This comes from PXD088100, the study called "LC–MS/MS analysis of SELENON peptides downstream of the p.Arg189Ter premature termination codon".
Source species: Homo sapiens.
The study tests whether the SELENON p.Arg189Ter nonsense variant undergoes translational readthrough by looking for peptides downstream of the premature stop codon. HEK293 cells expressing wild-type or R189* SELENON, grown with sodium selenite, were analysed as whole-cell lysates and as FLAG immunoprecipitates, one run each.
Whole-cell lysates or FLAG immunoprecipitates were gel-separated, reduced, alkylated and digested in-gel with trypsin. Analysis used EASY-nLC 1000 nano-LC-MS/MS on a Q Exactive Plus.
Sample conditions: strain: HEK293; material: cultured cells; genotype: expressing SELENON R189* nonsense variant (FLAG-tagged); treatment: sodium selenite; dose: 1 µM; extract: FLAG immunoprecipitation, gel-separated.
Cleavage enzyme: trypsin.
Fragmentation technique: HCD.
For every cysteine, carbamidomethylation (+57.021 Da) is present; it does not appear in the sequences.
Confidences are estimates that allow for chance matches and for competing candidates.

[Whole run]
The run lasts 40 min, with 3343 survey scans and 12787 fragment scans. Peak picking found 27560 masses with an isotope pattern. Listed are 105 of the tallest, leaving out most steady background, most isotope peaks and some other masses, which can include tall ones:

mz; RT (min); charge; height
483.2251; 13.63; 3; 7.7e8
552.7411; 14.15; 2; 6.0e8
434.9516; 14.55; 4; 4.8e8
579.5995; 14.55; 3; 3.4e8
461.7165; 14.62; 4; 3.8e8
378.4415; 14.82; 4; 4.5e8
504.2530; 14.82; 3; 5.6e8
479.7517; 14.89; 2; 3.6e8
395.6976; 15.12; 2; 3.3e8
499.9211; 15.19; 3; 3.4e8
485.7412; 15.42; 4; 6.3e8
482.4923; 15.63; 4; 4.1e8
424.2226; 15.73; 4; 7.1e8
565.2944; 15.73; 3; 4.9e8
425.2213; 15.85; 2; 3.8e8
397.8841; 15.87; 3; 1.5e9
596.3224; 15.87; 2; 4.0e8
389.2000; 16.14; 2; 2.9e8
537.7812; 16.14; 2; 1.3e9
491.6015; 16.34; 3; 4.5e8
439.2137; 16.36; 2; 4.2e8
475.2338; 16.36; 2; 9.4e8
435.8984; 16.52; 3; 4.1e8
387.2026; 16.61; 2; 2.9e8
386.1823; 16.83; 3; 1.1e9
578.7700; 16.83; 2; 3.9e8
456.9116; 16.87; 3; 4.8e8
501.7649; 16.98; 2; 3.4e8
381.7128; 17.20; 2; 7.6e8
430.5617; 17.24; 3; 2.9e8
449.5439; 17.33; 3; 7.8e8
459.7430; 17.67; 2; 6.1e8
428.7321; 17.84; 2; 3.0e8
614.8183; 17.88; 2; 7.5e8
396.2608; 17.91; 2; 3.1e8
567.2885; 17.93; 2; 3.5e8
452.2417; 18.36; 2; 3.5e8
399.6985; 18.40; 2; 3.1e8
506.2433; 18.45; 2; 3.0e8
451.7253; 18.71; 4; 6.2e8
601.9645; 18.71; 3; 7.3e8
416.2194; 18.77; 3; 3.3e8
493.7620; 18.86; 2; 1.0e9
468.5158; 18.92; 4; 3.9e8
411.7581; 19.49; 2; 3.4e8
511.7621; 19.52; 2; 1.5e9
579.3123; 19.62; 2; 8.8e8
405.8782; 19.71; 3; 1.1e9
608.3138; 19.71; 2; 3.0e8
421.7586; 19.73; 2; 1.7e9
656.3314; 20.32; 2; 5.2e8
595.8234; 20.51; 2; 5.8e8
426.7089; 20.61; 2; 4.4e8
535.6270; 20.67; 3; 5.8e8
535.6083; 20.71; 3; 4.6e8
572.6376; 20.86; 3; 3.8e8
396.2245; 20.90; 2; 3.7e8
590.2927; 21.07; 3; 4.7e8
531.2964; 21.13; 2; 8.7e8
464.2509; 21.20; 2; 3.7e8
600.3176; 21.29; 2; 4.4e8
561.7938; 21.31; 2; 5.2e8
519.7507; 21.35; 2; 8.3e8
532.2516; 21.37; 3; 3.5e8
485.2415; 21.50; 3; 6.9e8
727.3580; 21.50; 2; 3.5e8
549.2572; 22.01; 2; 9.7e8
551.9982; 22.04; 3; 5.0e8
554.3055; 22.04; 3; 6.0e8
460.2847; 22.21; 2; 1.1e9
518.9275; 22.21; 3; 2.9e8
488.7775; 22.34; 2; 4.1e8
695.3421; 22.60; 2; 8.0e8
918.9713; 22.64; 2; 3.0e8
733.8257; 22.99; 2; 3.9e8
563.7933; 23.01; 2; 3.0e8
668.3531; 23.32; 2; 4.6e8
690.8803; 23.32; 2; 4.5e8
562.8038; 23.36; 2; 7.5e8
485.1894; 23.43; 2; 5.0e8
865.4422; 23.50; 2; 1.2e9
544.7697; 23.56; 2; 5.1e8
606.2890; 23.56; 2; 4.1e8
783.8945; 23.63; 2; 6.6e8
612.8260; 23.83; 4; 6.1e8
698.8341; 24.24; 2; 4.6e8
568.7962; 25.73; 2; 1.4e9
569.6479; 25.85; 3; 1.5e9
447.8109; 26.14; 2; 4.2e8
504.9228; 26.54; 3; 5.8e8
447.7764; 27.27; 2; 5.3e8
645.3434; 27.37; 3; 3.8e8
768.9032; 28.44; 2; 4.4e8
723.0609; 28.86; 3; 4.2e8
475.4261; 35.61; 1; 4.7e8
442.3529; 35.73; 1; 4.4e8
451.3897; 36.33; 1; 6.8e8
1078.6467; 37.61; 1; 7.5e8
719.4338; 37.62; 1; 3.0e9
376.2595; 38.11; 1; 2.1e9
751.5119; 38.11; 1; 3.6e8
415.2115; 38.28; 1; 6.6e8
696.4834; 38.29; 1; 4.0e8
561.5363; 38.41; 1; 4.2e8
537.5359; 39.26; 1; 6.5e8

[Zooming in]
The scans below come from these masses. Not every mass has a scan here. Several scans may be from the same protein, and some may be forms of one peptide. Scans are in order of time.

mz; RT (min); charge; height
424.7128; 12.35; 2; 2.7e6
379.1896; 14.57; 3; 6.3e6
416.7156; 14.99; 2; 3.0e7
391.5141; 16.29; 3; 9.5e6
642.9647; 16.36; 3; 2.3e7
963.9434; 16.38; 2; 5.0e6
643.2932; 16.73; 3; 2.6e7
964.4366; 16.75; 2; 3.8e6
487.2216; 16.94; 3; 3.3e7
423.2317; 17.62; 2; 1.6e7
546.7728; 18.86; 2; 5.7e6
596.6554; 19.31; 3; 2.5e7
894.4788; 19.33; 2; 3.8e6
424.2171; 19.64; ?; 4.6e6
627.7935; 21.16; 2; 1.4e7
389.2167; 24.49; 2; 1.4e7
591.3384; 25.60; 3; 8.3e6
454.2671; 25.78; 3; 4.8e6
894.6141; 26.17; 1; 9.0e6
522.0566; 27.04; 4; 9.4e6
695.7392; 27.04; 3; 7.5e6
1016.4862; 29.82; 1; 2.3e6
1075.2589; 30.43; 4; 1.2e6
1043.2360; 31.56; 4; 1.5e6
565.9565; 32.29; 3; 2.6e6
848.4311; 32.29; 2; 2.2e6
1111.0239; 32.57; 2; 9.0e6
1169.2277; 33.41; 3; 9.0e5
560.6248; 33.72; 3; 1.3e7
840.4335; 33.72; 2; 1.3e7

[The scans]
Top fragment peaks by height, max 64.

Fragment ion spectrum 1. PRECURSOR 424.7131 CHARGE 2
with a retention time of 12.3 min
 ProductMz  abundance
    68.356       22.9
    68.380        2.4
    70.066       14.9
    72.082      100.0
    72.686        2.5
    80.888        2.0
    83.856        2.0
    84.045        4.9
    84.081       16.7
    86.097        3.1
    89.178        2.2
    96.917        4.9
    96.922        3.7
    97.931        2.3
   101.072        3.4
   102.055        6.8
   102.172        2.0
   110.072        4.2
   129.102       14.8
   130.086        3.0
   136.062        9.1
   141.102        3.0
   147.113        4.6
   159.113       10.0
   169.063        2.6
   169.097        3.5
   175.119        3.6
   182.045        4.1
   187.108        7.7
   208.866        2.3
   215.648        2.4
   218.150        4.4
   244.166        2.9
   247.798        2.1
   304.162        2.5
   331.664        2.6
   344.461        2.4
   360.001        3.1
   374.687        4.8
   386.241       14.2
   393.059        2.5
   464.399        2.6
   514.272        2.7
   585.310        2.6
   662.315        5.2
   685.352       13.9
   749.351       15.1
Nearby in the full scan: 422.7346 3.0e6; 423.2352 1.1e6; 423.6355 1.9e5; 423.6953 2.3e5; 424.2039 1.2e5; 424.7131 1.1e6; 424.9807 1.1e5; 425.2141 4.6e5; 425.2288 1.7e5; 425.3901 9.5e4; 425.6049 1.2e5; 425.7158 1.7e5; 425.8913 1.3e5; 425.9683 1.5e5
Fragment assignments: [(147.11, "y1"), (218.15, "y2"), (386.24, "y4"), (662.32, "y6"), (331.66, "y6^2"), (749.35, "y7"), (187.11, "b2"), (129.10, "y1-18"), (130.09, "y1-17"), (685.35, "y7-64"), (169.10, "b2-18"), (159.11, "a2"), (70.07, "P immonium"), (72.08, "V immonium"), (84.05, "E-18 immonium"), (84.08, "K-17 immonium"), (102.06, "E immonium")]
Match: VSEM[Oxidation]PAAK
Assignment confidence: firm
Protein: General transcription factor IIF subunit 1 (GTF2F1, P35269)

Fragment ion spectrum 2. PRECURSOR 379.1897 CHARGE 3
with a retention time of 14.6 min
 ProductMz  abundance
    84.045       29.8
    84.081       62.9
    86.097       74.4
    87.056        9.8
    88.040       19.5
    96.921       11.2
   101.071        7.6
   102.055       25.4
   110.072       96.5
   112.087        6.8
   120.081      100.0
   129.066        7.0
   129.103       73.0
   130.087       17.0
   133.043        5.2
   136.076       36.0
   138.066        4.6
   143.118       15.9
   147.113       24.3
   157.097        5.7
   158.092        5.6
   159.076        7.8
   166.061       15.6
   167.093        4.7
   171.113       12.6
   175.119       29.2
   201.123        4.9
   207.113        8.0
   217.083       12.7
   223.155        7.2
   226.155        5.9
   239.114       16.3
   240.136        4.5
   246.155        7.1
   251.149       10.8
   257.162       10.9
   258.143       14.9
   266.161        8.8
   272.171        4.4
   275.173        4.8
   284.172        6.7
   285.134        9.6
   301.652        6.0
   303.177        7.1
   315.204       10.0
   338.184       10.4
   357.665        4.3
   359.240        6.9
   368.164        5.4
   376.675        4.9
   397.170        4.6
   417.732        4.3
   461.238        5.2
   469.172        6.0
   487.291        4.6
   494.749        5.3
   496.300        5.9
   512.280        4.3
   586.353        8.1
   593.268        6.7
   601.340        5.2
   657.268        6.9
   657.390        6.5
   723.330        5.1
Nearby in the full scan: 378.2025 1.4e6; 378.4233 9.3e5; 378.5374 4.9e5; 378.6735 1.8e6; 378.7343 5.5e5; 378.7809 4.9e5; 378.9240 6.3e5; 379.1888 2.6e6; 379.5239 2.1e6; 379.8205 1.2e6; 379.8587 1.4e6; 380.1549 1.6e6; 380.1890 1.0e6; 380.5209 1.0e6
Fragment assignments: [(147.11, "y1"), (275.17, "y2"), (461.24, "y4"), (723.33, "y6"), (494.75, "y8^2"), (285.13, "b2"), (129.10, "y1-18"), (130.09, "y1-17"), (257.16, "y2-18"), (258.14, "y2-17"), (84.05, "Q-17 immonium"), (84.08, "K-17 immonium"), (88.04, "D immonium"), (101.07, "Q immonium"), (110.07, "H immonium"), (120.08, "F immonium")]
Match: FHKFDADQK
Assignment confidence: firm
Protein: Glycerol-3-phosphate dehydrogenase, mitochondrial (GPD2, P43304)

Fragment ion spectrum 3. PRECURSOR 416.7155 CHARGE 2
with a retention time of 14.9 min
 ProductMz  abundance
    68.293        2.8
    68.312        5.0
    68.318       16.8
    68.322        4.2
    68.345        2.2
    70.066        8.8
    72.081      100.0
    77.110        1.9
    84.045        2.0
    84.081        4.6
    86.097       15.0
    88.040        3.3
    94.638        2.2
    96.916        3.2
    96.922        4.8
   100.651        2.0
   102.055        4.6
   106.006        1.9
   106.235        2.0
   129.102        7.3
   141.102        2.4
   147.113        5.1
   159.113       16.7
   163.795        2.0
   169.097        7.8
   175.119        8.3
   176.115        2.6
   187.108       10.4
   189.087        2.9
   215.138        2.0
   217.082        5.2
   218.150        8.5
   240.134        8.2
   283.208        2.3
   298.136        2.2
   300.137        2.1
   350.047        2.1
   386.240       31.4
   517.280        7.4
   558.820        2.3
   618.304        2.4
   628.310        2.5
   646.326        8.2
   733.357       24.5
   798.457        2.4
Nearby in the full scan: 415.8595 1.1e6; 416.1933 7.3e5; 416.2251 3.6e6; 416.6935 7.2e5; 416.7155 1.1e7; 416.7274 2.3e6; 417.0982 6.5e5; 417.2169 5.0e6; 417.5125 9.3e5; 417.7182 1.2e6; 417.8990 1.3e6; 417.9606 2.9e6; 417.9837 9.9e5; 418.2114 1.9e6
Relative to scan 1, this peptide measures about 16.00 Da lighter. Shared peaks include scan 1's b2, y1, y2 and y4. Moved by the same mass: that scan's y6 to 646.33, y7 to 733.36.
Fragment assignments: [(147.11, "y1"), (218.15, "y2"), (386.24, "y4"), (517.28, "y5"), (646.33, "y6"), (733.36, "y7"), (187.11, "b2"), (129.10, "y1-18"), (628.31, "y6-18"), (169.10, "b2-18"), (298.14, "b3-18"), (159.11, "a2"), (189.09, "internal SE-28"), (217.08, "internal SE"), (240.13, "internal PAA"), (300.14, "internal MPA"), (70.07, "P immonium"), (72.08, "V immonium"), (84.05, "E-18 immonium"), (84.08, "K-17 immonium"), (102.06, "E immonium")]
Match: VSEMPAAK
Assignment confidence: firm
Protein: General transcription factor IIF subunit 1 (GTF2F1, P35269)

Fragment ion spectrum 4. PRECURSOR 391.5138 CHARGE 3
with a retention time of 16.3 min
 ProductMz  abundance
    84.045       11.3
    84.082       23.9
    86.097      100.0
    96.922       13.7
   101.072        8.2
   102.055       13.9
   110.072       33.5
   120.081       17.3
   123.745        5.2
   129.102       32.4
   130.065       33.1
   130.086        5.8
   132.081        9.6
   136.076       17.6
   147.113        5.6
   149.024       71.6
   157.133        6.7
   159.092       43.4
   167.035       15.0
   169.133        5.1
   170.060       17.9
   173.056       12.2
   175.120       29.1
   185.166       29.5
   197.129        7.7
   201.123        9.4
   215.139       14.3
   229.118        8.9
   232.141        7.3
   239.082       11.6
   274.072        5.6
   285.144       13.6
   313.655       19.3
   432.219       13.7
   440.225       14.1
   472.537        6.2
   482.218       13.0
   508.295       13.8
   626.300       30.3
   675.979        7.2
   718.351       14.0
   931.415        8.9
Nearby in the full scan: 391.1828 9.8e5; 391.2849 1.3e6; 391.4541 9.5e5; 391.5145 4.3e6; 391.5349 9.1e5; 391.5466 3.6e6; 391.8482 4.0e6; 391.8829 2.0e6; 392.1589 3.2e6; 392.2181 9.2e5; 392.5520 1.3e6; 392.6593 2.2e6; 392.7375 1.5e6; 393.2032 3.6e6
Fragment assignments: [(175.12, "y1"), (232.14, "y2"), (432.22, "y4"), (215.14, "b2"), (197.13, "b2-18"), (84.05, "E-18 immonium"), (86.10, "L/I immonium"), (102.06, "E immonium"), (136.08, "Y immonium")]
Match: TLDTM[Oxidation]YEAGR
Assignment confidence: good
Protein: Transmembrane channel-like protein 6 (TMC6, Q7Z403)

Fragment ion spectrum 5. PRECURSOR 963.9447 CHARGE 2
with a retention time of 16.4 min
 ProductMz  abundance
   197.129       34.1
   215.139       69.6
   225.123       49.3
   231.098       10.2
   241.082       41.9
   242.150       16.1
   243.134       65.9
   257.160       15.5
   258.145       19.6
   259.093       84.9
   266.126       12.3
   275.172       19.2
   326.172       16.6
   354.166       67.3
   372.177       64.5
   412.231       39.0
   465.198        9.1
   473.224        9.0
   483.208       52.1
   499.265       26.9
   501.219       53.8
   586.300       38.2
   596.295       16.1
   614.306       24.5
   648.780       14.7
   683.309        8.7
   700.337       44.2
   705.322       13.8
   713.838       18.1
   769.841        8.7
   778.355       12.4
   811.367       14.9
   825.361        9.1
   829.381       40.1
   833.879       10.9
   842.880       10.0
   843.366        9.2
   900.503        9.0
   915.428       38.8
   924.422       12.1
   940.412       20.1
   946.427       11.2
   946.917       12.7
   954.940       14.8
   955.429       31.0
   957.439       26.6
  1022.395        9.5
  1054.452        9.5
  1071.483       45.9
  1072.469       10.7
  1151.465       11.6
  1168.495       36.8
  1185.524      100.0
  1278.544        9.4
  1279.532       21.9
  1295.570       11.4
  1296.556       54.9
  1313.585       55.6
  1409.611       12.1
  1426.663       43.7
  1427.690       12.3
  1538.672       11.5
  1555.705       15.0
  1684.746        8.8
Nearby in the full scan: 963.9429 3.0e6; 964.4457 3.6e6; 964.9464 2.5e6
Fragment assignments: [(275.17, "y2"), (412.23, "y3"), (499.27, "y4"), (586.30, "y5"), (700.34, "y6"), (829.38, "y7"), (957.44, "y8"), (1071.48, "y9"), (1185.52, "y10"), (1313.59, "y11"), (1426.66, "y12"), (713.84, "y12^2"), (1555.71, "y13"), (778.36, "y13^2"), (1684.75, "y14"), (842.88, "y14^2"), (243.13, "b2"), (372.18, "b3"), (501.22, "b4"), (614.31, "b5"), (257.16, "y2-18"), (258.15, "y2-17"), (683.31, "y6-17"), (811.37, "y7-18"), (940.41, "y8-17"), (1054.45, "y9-17"), (1168.50, "y10-17"), (1295.57, "y11-18"), (1296.56, "y11-17"), (648.78, "y11-17^2"), (705.32, "y12-17^2"), (1538.67, "y13-17"), (769.84, "y13-17^2"), (833.88, "y14-18^2"), (225.12, "b2-18"), (354.17, "b3-18"), (483.21, "b4-18"), (596.30, "b5-18"), (215.14, "a2"), (473.22, "a4"), (954.94, "parent-18^2"), (955.43, "parent-17^2"), (231.10, "internal EE-28"), (241.08, "internal EE-18"), (242.15, "internal LQ"), (259.09, "internal EE"), (266.13, "internal HQ")]
Match: ELEELQNNQENSSHQK
Assignment confidence: firm
Protein: Selenoprotein N (SELENON, Q9NZV5)

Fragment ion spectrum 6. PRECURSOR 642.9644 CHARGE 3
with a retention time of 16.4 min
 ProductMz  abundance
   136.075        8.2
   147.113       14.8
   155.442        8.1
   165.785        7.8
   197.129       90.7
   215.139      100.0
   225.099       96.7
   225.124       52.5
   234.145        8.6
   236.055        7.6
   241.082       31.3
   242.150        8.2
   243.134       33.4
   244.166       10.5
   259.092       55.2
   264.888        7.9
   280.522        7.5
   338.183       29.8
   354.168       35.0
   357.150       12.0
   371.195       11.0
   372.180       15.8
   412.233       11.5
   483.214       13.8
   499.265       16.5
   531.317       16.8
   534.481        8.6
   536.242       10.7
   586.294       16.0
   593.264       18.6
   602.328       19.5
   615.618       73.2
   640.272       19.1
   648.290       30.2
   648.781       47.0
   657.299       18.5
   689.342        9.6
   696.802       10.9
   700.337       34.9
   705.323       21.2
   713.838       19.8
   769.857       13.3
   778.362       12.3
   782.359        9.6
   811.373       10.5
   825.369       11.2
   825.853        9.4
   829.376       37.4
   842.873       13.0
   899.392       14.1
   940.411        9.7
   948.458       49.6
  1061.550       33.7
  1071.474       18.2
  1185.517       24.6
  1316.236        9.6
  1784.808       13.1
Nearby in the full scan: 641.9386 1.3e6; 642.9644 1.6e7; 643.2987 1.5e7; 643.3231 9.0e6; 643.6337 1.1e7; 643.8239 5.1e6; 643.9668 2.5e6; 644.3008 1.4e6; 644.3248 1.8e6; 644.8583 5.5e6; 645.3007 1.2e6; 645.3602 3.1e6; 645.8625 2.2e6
The same neutral mass as scan 5, in a different charge state and at about the same time. The peaks in common include scan 5's y5, y6, y7, y9, y10, y12^2, y13^2 and y14^2.
Fragment assignments: [(147.11, "y1"), (412.23, "y3"), (499.27, "y4"), (586.29, "y5"), (700.34, "y6"), (829.38, "y7"), (1071.47, "y9"), (536.24, "y9^2"), (1185.52, "y10"), (593.26, "y10^2"), (657.30, "y11^2"), (713.84, "y12^2"), (778.36, "y13^2"), (842.87, "y14^2"), (243.13, "b2"), (372.18, "b3"), (811.37, "y7-18"), (940.41, "y8-17"), (648.29, "y11-18^2"), (648.78, "y11-17^2"), (705.32, "y12-17^2"), (769.86, "y13-17^2"), (225.12, "b2-18"), (354.17, "b3-18"), (483.21, "b4-18"), (215.14, "a2"), (241.08, "internal EE-18"), (242.15, "internal LQ"), (259.09, "internal EE"), (357.15, "internal QNN"), (371.20, "internal ELQ")]
Match: ELEELQNNQENSSHQK
Assignment confidence: firm
Protein: Selenoprotein N (SELENON, Q9NZV5)
Likely also present: SHISDQSPLSSK [z=2] - b2 225.10, y2 234.15, b3 338.18, y5 531.32, y9 948.46, y10 1061.55

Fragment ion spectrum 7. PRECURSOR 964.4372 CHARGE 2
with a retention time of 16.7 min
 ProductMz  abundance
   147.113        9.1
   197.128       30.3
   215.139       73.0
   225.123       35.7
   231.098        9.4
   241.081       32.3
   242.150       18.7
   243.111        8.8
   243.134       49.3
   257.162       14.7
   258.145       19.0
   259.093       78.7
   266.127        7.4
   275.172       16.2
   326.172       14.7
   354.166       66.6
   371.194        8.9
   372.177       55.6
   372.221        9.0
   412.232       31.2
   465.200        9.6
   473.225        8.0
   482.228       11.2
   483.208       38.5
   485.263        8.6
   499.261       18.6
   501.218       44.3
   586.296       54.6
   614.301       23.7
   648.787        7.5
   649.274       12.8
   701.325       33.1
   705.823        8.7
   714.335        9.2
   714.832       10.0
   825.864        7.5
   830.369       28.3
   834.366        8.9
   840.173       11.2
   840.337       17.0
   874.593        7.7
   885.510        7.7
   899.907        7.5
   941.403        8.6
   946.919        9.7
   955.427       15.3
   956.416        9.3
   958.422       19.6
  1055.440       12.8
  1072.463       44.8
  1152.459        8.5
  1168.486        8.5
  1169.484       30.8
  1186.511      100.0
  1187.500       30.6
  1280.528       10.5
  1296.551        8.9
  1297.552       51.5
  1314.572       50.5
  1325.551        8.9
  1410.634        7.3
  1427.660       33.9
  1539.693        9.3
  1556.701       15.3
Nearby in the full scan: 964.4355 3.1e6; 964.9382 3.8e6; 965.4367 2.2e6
Against scan 5, the neutral mass is about 0.98 Da heavier. Shared peaks include scan 5's b2, b3, b4, b5, y2, y3, y4 and y5. Shifted by that mass: scan 5's y6 to 701.33, y7 to 830.37, y8 to 958.42, y9 to 1072.46, y10 to 1186.51.
Fragment assignments: [(147.11, "y1"), (275.17, "y2"), (412.23, "y3"), (499.26, "y4"), (586.30, "y5"), (701.33, "y6"), (830.37, "y7"), (958.42, "y8"), (1072.46, "y9"), (1186.51, "y10"), (1314.57, "y11"), (1427.66, "y12"), (714.34, "y12^2"), (1556.70, "y13"), (899.91, "y15^2"), (243.13, "b2"), (372.18, "b3"), (501.22, "b4"), (614.30, "b5"), (257.16, "y2-18"), (258.15, "y2-17"), (482.23, "y4-17"), (941.40, "y8-17"), (1055.44, "y9-17"), (1168.49, "y10-18"), (1169.48, "y10-17"), (1296.55, "y11-18"), (1297.55, "y11-17"), (648.79, "y11-18^2"), (649.27, "y11-17^2"), (1410.63, "y12-17"), (705.82, "y12-17^2"), (1539.69, "y13-17"), (834.37, "y14-18^2"), (225.12, "b2-18"), (354.17, "b3-18"), (483.21, "b4-18"), (1325.55, "b11-17"), (215.14, "a2"), (473.23, "a4"), (955.43, "parent-18^2"), (231.10, "internal EE-28"), (241.08, "internal EE-18"), (242.15, "internal LQ"), (243.11, "internal QN"), (259.09, "internal EE"), (266.13, "internal HQ"), (371.19, "internal ELQ"), (485.26, "internal LEEL"), (714.83, "y12^2 iso1")]
Match: ELEELQNNQEN[Deamidated]SSHQK
Assignment confidence: firm
Protein: Selenoprotein N (SELENON, Q9NZV5)

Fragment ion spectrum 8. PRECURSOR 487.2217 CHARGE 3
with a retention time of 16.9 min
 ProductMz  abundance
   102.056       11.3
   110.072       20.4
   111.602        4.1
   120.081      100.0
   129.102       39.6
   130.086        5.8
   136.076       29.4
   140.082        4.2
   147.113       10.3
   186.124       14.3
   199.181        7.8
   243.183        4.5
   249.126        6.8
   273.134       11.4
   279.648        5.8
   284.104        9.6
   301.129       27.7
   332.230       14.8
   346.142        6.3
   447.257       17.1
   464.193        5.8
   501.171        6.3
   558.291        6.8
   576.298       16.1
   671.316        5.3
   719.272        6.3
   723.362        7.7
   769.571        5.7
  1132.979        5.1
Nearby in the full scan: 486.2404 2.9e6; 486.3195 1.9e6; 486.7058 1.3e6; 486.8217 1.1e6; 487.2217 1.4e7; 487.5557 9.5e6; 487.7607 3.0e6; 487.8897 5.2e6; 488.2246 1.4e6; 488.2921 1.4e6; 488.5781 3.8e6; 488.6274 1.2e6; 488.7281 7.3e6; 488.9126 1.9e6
Fragment assignments: no ion series assigned
Match: none found

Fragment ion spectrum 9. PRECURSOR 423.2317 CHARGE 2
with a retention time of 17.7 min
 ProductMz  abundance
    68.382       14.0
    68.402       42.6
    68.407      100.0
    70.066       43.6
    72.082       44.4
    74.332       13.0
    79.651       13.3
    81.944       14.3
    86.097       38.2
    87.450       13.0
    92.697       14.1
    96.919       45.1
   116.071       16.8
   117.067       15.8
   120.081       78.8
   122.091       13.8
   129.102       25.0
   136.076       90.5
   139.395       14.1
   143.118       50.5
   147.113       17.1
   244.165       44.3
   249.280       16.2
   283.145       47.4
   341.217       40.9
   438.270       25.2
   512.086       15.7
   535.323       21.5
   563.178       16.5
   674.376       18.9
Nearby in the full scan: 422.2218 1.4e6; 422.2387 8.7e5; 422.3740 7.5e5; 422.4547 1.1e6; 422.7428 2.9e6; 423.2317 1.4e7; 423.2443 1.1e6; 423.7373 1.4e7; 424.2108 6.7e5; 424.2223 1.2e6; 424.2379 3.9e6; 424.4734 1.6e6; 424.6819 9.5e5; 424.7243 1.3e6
Fragment assignments: [(147.11, "y1"), (244.17, "y2"), (341.22, "y3"), (438.27, "y4"), (535.32, "y5"), (129.10, "y1-18"), (283.15, "a2"), (70.07, "P immonium"), (120.08, "F immonium"), (136.08, "Y immonium")]
Match: FYPPPPK
Assignment confidence: firm
Protein: Selenoprotein N (SELENON, Q9NZV5)

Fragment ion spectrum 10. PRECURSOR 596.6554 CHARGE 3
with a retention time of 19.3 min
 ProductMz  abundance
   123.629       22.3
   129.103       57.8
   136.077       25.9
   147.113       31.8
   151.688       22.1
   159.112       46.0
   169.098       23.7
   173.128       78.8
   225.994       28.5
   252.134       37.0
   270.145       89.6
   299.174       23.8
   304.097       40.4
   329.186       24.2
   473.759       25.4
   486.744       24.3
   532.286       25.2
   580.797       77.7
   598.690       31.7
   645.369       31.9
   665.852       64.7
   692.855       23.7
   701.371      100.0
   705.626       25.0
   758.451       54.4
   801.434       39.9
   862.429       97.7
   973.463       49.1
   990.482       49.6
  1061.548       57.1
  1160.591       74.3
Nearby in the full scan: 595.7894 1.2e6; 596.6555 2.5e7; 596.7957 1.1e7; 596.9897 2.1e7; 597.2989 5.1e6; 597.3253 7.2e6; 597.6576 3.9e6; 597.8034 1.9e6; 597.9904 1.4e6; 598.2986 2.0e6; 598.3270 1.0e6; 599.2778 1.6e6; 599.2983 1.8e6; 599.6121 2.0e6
Fragment assignments: [(147.11, "y1"), (862.43, "y9"), (990.48, "y10"), (1160.59, "y12"), (580.80, "y12^2"), (665.85, "y14^2"), (701.37, "y15^2"), (801.43, "y17^2"), (129.10, "y1-18"), (973.46, "y10-17"), (486.74, "y10-18^2"), (692.86, "y15-17^2"), (169.10, "b2-18"), (270.15, "b3-18"), (159.11, "a2"), (299.17, "internal GIQ")]
Match: VSTVAGIGIQGTDKEGGAK
Assignment confidence: good
Protein: NHL repeat-containing protein 2 (NHLRC2, Q8NBF2)

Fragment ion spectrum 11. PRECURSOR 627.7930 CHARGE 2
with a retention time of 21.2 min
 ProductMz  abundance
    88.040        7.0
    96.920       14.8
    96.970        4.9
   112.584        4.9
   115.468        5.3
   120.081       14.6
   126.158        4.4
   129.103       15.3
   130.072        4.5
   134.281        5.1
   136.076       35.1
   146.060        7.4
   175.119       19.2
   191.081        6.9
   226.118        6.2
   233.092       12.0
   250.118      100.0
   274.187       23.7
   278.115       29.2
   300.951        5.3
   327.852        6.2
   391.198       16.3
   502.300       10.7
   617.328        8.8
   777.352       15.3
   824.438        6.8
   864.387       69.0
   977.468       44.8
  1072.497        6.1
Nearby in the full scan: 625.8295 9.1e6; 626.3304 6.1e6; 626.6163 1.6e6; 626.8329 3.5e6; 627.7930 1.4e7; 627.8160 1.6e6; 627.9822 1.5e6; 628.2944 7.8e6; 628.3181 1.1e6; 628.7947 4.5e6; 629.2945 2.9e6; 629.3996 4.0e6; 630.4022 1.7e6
Fragment assignments: [(175.12, "y1"), (274.19, "y2"), (502.30, "y4"), (617.33, "y5"), (777.35, "y6"), (864.39, "y7"), (977.47, "y8"), (278.12, "b2"), (391.20, "b3"), (250.12, "a2"), (88.04, "D immonium"), (136.08, "Y immonium")]
Match: NYLSCDVEVR
Assignment confidence: firm
Protein: Glycerol-3-phosphate dehydrogenase, mitochondrial (GPD2, P43304)

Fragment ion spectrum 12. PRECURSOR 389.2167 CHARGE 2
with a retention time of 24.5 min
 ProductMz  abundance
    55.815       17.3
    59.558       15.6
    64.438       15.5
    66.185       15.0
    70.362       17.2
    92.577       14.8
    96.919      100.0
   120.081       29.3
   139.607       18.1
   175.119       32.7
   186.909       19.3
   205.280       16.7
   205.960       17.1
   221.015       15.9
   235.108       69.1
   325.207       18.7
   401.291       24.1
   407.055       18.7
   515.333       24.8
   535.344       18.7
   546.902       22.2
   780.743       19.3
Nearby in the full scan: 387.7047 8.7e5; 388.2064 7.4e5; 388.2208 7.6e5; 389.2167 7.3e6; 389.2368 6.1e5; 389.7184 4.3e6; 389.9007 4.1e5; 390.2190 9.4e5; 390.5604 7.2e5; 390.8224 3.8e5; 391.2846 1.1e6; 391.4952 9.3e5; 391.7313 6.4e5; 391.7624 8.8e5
Fragment assignments: [(175.12, "y1"), (235.11, "b2"), (120.08, "F immonium")]
Match: SFGPLTR
Assignment confidence: fair
Protein: Ephrin type-B receptor 1 (EPHB1, P54762), if the peptide is right

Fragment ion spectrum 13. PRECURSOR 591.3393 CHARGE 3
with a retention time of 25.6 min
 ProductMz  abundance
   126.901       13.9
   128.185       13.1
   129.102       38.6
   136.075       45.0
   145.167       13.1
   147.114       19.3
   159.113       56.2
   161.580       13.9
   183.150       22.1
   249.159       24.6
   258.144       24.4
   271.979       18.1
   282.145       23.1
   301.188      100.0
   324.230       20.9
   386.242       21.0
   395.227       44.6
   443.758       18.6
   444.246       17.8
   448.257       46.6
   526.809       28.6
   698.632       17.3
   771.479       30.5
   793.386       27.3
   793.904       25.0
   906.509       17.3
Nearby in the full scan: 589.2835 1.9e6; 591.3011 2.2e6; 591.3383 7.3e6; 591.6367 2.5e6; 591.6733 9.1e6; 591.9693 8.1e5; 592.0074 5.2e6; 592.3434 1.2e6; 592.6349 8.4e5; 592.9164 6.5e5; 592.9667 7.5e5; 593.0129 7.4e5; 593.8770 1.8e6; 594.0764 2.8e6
Fragment assignments: [(147.11, "y1"), (301.19, "y3"), (448.26, "y4"), (771.48, "y7"), (386.24, "y7^2"), (526.81, "y10^2"), (129.10, "y1-18"), (249.16, "a2"), (282.15, "internal PPS"), (324.23, "internal PLL"), (395.23, "internal SLPP"), (444.25, "internal KDSL"), (136.08, "Y immonium")]
Match: LYKDSLPPSPLLFPGK
Assignment confidence: good
Protein: NHL repeat-containing protein 2 (NHLRC2, Q8NBF2)

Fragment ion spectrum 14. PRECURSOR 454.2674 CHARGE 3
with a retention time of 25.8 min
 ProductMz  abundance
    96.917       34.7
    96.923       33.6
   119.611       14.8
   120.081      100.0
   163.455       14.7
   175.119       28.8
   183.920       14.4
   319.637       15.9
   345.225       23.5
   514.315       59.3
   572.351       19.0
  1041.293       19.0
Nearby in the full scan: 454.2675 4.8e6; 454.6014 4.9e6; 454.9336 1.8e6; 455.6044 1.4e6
Fragment assignments: [(175.12, "y1"), (345.23, "y3"), (572.35, "y5"), (514.32, "b4"), (120.08, "F immonium")]
Match: RPLFFQNLGIR
Assignment confidence: good
Protein: Proto-oncogene c-Rel (REL, Q04864)

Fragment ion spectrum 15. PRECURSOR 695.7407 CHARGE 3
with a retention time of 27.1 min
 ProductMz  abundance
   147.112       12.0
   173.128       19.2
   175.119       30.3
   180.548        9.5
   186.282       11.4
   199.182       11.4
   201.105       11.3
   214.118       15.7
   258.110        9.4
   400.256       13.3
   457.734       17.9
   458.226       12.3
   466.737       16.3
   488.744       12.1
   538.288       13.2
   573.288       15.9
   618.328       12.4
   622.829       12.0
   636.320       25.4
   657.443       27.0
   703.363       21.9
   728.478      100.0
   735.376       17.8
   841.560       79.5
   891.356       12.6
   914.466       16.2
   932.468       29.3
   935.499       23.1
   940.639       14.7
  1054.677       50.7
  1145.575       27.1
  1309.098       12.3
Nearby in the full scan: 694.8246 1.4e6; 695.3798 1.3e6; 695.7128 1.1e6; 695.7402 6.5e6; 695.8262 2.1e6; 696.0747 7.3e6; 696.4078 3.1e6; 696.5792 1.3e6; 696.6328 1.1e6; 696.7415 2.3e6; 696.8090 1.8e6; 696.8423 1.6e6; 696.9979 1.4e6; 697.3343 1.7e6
Fragment assignments: [(175.12, "y1"), (657.44, "y5"), (728.48, "y6"), (841.56, "y7"), (940.64, "y8"), (1054.68, "y9"), (400.26, "b4"), (703.36, "b7"), (932.47, "b9"), (466.74, "b9^2"), (1145.58, "b11"), (573.29, "b11^2"), (622.83, "b12^2"), (914.47, "b9-18"), (457.73, "b9-18^2"), (458.23, "b9-17^2"), (214.12, "internal VN"), (258.11, "internal EQ")]
Match: KTGLSSEQTVNVLAQILKR
Assignment confidence: firm
Protein: General transcription factor IIF subunit 1 (GTF2F1, P35269)

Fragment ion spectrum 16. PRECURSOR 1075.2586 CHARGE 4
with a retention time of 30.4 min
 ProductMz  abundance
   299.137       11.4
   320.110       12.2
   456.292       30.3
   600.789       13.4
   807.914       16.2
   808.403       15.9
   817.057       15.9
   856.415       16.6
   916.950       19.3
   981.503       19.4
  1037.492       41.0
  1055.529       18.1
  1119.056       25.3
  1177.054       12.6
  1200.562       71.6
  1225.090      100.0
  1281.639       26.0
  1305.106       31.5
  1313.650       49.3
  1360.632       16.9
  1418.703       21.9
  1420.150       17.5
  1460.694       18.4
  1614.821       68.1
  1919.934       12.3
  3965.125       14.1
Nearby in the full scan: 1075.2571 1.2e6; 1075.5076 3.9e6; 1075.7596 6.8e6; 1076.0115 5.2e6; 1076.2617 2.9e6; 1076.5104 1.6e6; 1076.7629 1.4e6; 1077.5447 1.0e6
Fragment assignments: [(456.29, "y4"), (981.50, "y8"), (1281.64, "y10"), (1418.70, "y11"), (1614.82, "y13"), (807.91, "y13^2"), (916.95, "y15^2"), (1119.06, "y19^2"), (1225.09, "y21^2"), (817.06, "y21^3"), (1305.11, "y22^2"), (1037.49, "b10"), (1200.56, "b11"), (600.79, "b11^2"), (1313.65, "b12"), (1460.69, "b13"), (1360.63, "y23-17^2"), (856.42, "b9-18")]
Match: KGGVTENTSYYIFTQCPDGAFEAFPVHNWYNFTPLAR
Assignment confidence: good
Protein: General transcription factor IIF subunit 1 (GTF2F1, P35269)

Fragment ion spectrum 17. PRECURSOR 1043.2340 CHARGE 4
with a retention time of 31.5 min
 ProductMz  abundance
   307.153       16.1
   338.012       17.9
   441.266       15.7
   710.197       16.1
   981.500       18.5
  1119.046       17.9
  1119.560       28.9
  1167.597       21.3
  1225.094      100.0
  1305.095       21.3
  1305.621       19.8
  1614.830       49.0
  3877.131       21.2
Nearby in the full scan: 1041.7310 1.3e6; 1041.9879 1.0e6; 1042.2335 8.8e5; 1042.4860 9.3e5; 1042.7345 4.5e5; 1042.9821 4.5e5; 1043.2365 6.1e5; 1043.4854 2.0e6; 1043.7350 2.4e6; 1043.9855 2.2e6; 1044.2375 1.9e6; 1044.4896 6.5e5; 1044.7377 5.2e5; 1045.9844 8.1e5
Compared with scan 16, the neutral mass is about 128.10 Da lighter. Shared peaks include that scan's y8, y13, y19^2, y21^2 and y22^2.
Fragment assignments: [(981.50, "y8"), (1167.60, "y9"), (1614.83, "y13"), (1119.05, "y19^2"), (1225.09, "y21^2"), (1305.10, "y22^2")]
Match: GGVTENTSYYIFTQCPDGAFEAFPVHNWYNFTPLAR
Assignment confidence: tentative
Protein: General transcription factor IIF subunit 1 (GTF2F1, P35269), if the peptide is right

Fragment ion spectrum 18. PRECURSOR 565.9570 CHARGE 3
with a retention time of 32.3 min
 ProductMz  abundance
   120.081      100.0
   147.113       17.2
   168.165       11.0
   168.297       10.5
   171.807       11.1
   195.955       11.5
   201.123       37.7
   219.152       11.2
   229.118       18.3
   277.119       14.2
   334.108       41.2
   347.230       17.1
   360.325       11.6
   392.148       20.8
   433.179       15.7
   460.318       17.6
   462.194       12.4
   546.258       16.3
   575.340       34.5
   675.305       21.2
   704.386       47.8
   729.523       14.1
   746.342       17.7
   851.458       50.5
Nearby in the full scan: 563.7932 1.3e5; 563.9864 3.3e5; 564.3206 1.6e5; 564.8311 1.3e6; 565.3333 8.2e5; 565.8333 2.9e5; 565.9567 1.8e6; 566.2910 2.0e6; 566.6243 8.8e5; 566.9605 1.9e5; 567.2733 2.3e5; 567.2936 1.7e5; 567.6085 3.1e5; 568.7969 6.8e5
Fragment assignments: [(147.11, "y1"), (347.23, "y3"), (460.32, "y4"), (575.34, "y5"), (704.39, "y6"), (851.46, "y7"), (334.11, "b3"), (433.18, "b4"), (546.26, "b5"), (675.31, "b6"), (746.34, "b7"), (201.12, "internal LS"), (229.12, "internal DL"), (277.12, "internal FE"), (392.15, "internal FED"), (120.08, "F immonium")]
Match: ADM[Oxidation]VIEAVFEDLSLK
Assignment confidence: firm
Protein: Trifunctional enzyme subunit alpha, mitochondrial (HADHA, P40939)

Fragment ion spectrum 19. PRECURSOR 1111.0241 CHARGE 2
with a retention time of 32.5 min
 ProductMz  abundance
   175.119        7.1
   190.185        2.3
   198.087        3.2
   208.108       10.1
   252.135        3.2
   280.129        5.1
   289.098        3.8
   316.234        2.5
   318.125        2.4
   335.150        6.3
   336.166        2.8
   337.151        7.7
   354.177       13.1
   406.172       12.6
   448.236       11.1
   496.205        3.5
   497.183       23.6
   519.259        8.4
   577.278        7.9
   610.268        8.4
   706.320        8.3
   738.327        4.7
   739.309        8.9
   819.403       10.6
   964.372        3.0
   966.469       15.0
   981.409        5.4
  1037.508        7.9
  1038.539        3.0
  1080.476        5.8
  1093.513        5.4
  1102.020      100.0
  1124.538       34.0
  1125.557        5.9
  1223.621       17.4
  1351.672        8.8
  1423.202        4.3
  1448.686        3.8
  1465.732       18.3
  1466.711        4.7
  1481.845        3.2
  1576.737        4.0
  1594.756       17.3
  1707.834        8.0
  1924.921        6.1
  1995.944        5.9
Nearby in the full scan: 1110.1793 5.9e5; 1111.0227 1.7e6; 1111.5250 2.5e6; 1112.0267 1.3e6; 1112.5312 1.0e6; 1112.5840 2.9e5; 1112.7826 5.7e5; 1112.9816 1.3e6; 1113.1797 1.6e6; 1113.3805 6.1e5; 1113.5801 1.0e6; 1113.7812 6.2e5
Fragment assignments: no ion series assigned
Match: no confident match

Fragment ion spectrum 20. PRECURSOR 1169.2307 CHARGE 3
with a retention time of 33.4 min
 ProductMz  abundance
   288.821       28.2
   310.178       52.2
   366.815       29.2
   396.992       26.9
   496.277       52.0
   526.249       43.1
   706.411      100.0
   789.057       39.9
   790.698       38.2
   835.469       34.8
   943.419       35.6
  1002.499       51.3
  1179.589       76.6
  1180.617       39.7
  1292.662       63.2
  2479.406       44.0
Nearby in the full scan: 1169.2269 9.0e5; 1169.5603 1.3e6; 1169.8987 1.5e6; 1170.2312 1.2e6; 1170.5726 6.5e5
Fragment assignments: [(310.18, "y2"), (496.28, "y4"), (706.41, "y6"), (835.47, "y7"), (1179.59, "y10"), (1292.66, "y11"), (1002.50, "y17^2"), (943.42, "b8"), (526.25, "internal PEGLE")]
Match: VDGWEQDLSVPEFPEGLEWLNTEEPISVYK
Assignment confidence: good
Protein: NHL repeat-containing protein 2 (NHLRC2, Q8NBF2)

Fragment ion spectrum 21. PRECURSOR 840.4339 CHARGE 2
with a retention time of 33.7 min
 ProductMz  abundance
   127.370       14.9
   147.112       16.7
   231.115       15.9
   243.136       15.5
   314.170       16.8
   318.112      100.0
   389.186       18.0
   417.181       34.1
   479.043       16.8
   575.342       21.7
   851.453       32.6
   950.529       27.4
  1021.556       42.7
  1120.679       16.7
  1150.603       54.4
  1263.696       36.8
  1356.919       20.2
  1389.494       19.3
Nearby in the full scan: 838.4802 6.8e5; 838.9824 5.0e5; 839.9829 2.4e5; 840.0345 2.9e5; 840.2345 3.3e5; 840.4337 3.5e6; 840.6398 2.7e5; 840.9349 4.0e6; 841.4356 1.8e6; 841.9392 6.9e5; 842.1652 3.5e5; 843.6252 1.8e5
Against scan 18, the neutral mass is about 16.00 Da lighter. Shared peaks include that scan's y1, y5 and y7. Moved by the same mass: that scan's b3 to 318.11, b4 to 417.18.
Fragment assignments: [(147.11, "y1"), (575.34, "y5"), (851.45, "y7"), (950.53, "y8"), (1021.56, "y9"), (1150.60, "y10"), (1263.70, "y11"), (318.11, "b3"), (417.18, "b4"), (389.19, "a4"), (231.12, "internal MV"), (243.14, "internal IE"), (314.17, "internal IEA")]
Match: ADMVIEAVFEDLSLK
Assignment confidence: firm
Protein: Trifunctional enzyme subunit alpha, mitochondrial (HADHA, P40939)

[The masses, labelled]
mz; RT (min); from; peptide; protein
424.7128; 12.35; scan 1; VSEM[Oxidation]PAAK; GTF2F1
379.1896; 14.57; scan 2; FHKFDADQK; GPD2
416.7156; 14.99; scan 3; VSEMPAAK; GTF2F1
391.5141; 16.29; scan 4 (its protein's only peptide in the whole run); TLDTM[Oxidation]YEAGR; TMC6 (rests on one peptide)
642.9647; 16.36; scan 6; ELEELQNNQENSSHQK; SELENON
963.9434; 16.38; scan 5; ELEELQNNQENSSHQK; SELENON
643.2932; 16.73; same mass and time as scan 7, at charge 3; ELEELQNNQEN[Deamidated]SSHQK; SELENON
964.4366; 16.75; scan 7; ELEELQNNQEN[Deamidated]SSHQK; SELENON
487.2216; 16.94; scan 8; no label; -
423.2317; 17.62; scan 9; FYPPPPK; SELENON
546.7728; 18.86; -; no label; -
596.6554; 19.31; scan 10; VSTVAGIGIQGTDKEGGAK; NHLRC2
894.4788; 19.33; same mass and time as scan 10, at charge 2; VSTVAGIGIQGTDKEGGAK; NHLRC2
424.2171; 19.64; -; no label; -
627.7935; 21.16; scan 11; NYLSCDVEVR; GPD2
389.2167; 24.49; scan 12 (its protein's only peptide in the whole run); SFGPLTR (uncertain); EPHB1, if the peptide is right (rests on one peptide)
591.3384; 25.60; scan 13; LYKDSLPPSPLLFPGK; NHLRC2
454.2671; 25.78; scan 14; RPLFFQNLGIR; REL
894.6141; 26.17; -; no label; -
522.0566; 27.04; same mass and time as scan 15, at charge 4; KTGLSSEQTVNVLAQILKR; GTF2F1
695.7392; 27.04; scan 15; KTGLSSEQTVNVLAQILKR; GTF2F1
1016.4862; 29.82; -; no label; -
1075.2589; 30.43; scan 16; KGGVTENTSYYIFTQCPDGAFEAFPVHNWYNFTPLAR; GTF2F1
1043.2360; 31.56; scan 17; GGVTENTSYYIFTQCPDGAFEAFPVHNWYNFTPLAR (uncertain); GTF2F1, if the peptide is right
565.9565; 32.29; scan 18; ADM[Oxidation]VIEAVFEDLSLK; HADHA
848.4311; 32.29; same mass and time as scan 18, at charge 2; ADM[Oxidation]VIEAVFEDLSLK; HADHA
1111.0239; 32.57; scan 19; no label; -
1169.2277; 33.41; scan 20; VDGWEQDLSVPEFPEGLEWLNTEEPISVYK; NHLRC2
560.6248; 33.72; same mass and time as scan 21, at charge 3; ADMVIEAVFEDLSLK; HADHA
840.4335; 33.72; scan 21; ADMVIEAVFEDLSLK; HADHA

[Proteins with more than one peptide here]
- Scans 1, 3, 15 and 16: 3 peptides of General transcription factor IIF subunit 1 (GTF2F1, P35269). These scans cover residues 115-151, 414-421 and 481-499 of its 517 residues. Scan 17 may belong here too.
- Scans 2 and 11: 2 peptides of Glycerol-3-phosphate dehydrogenase, mitochondrial (GPD2, P43304). These scans cover residues 381-390 and 632-640 of its 727 residues.
- Scans 5, 6, 7 and 9: 2 peptides of Selenoprotein N (SELENON, Q9NZV5). These scans cover residues 240-246 and 495-510 of its 590 residues.
- Scans 10, 13 and 20: 3 peptides of NHL repeat-containing protein 2 (NHLRC2, Q8NBF2). These scans cover residues 45-74, 213-228 and 311-329 of its 726 residues.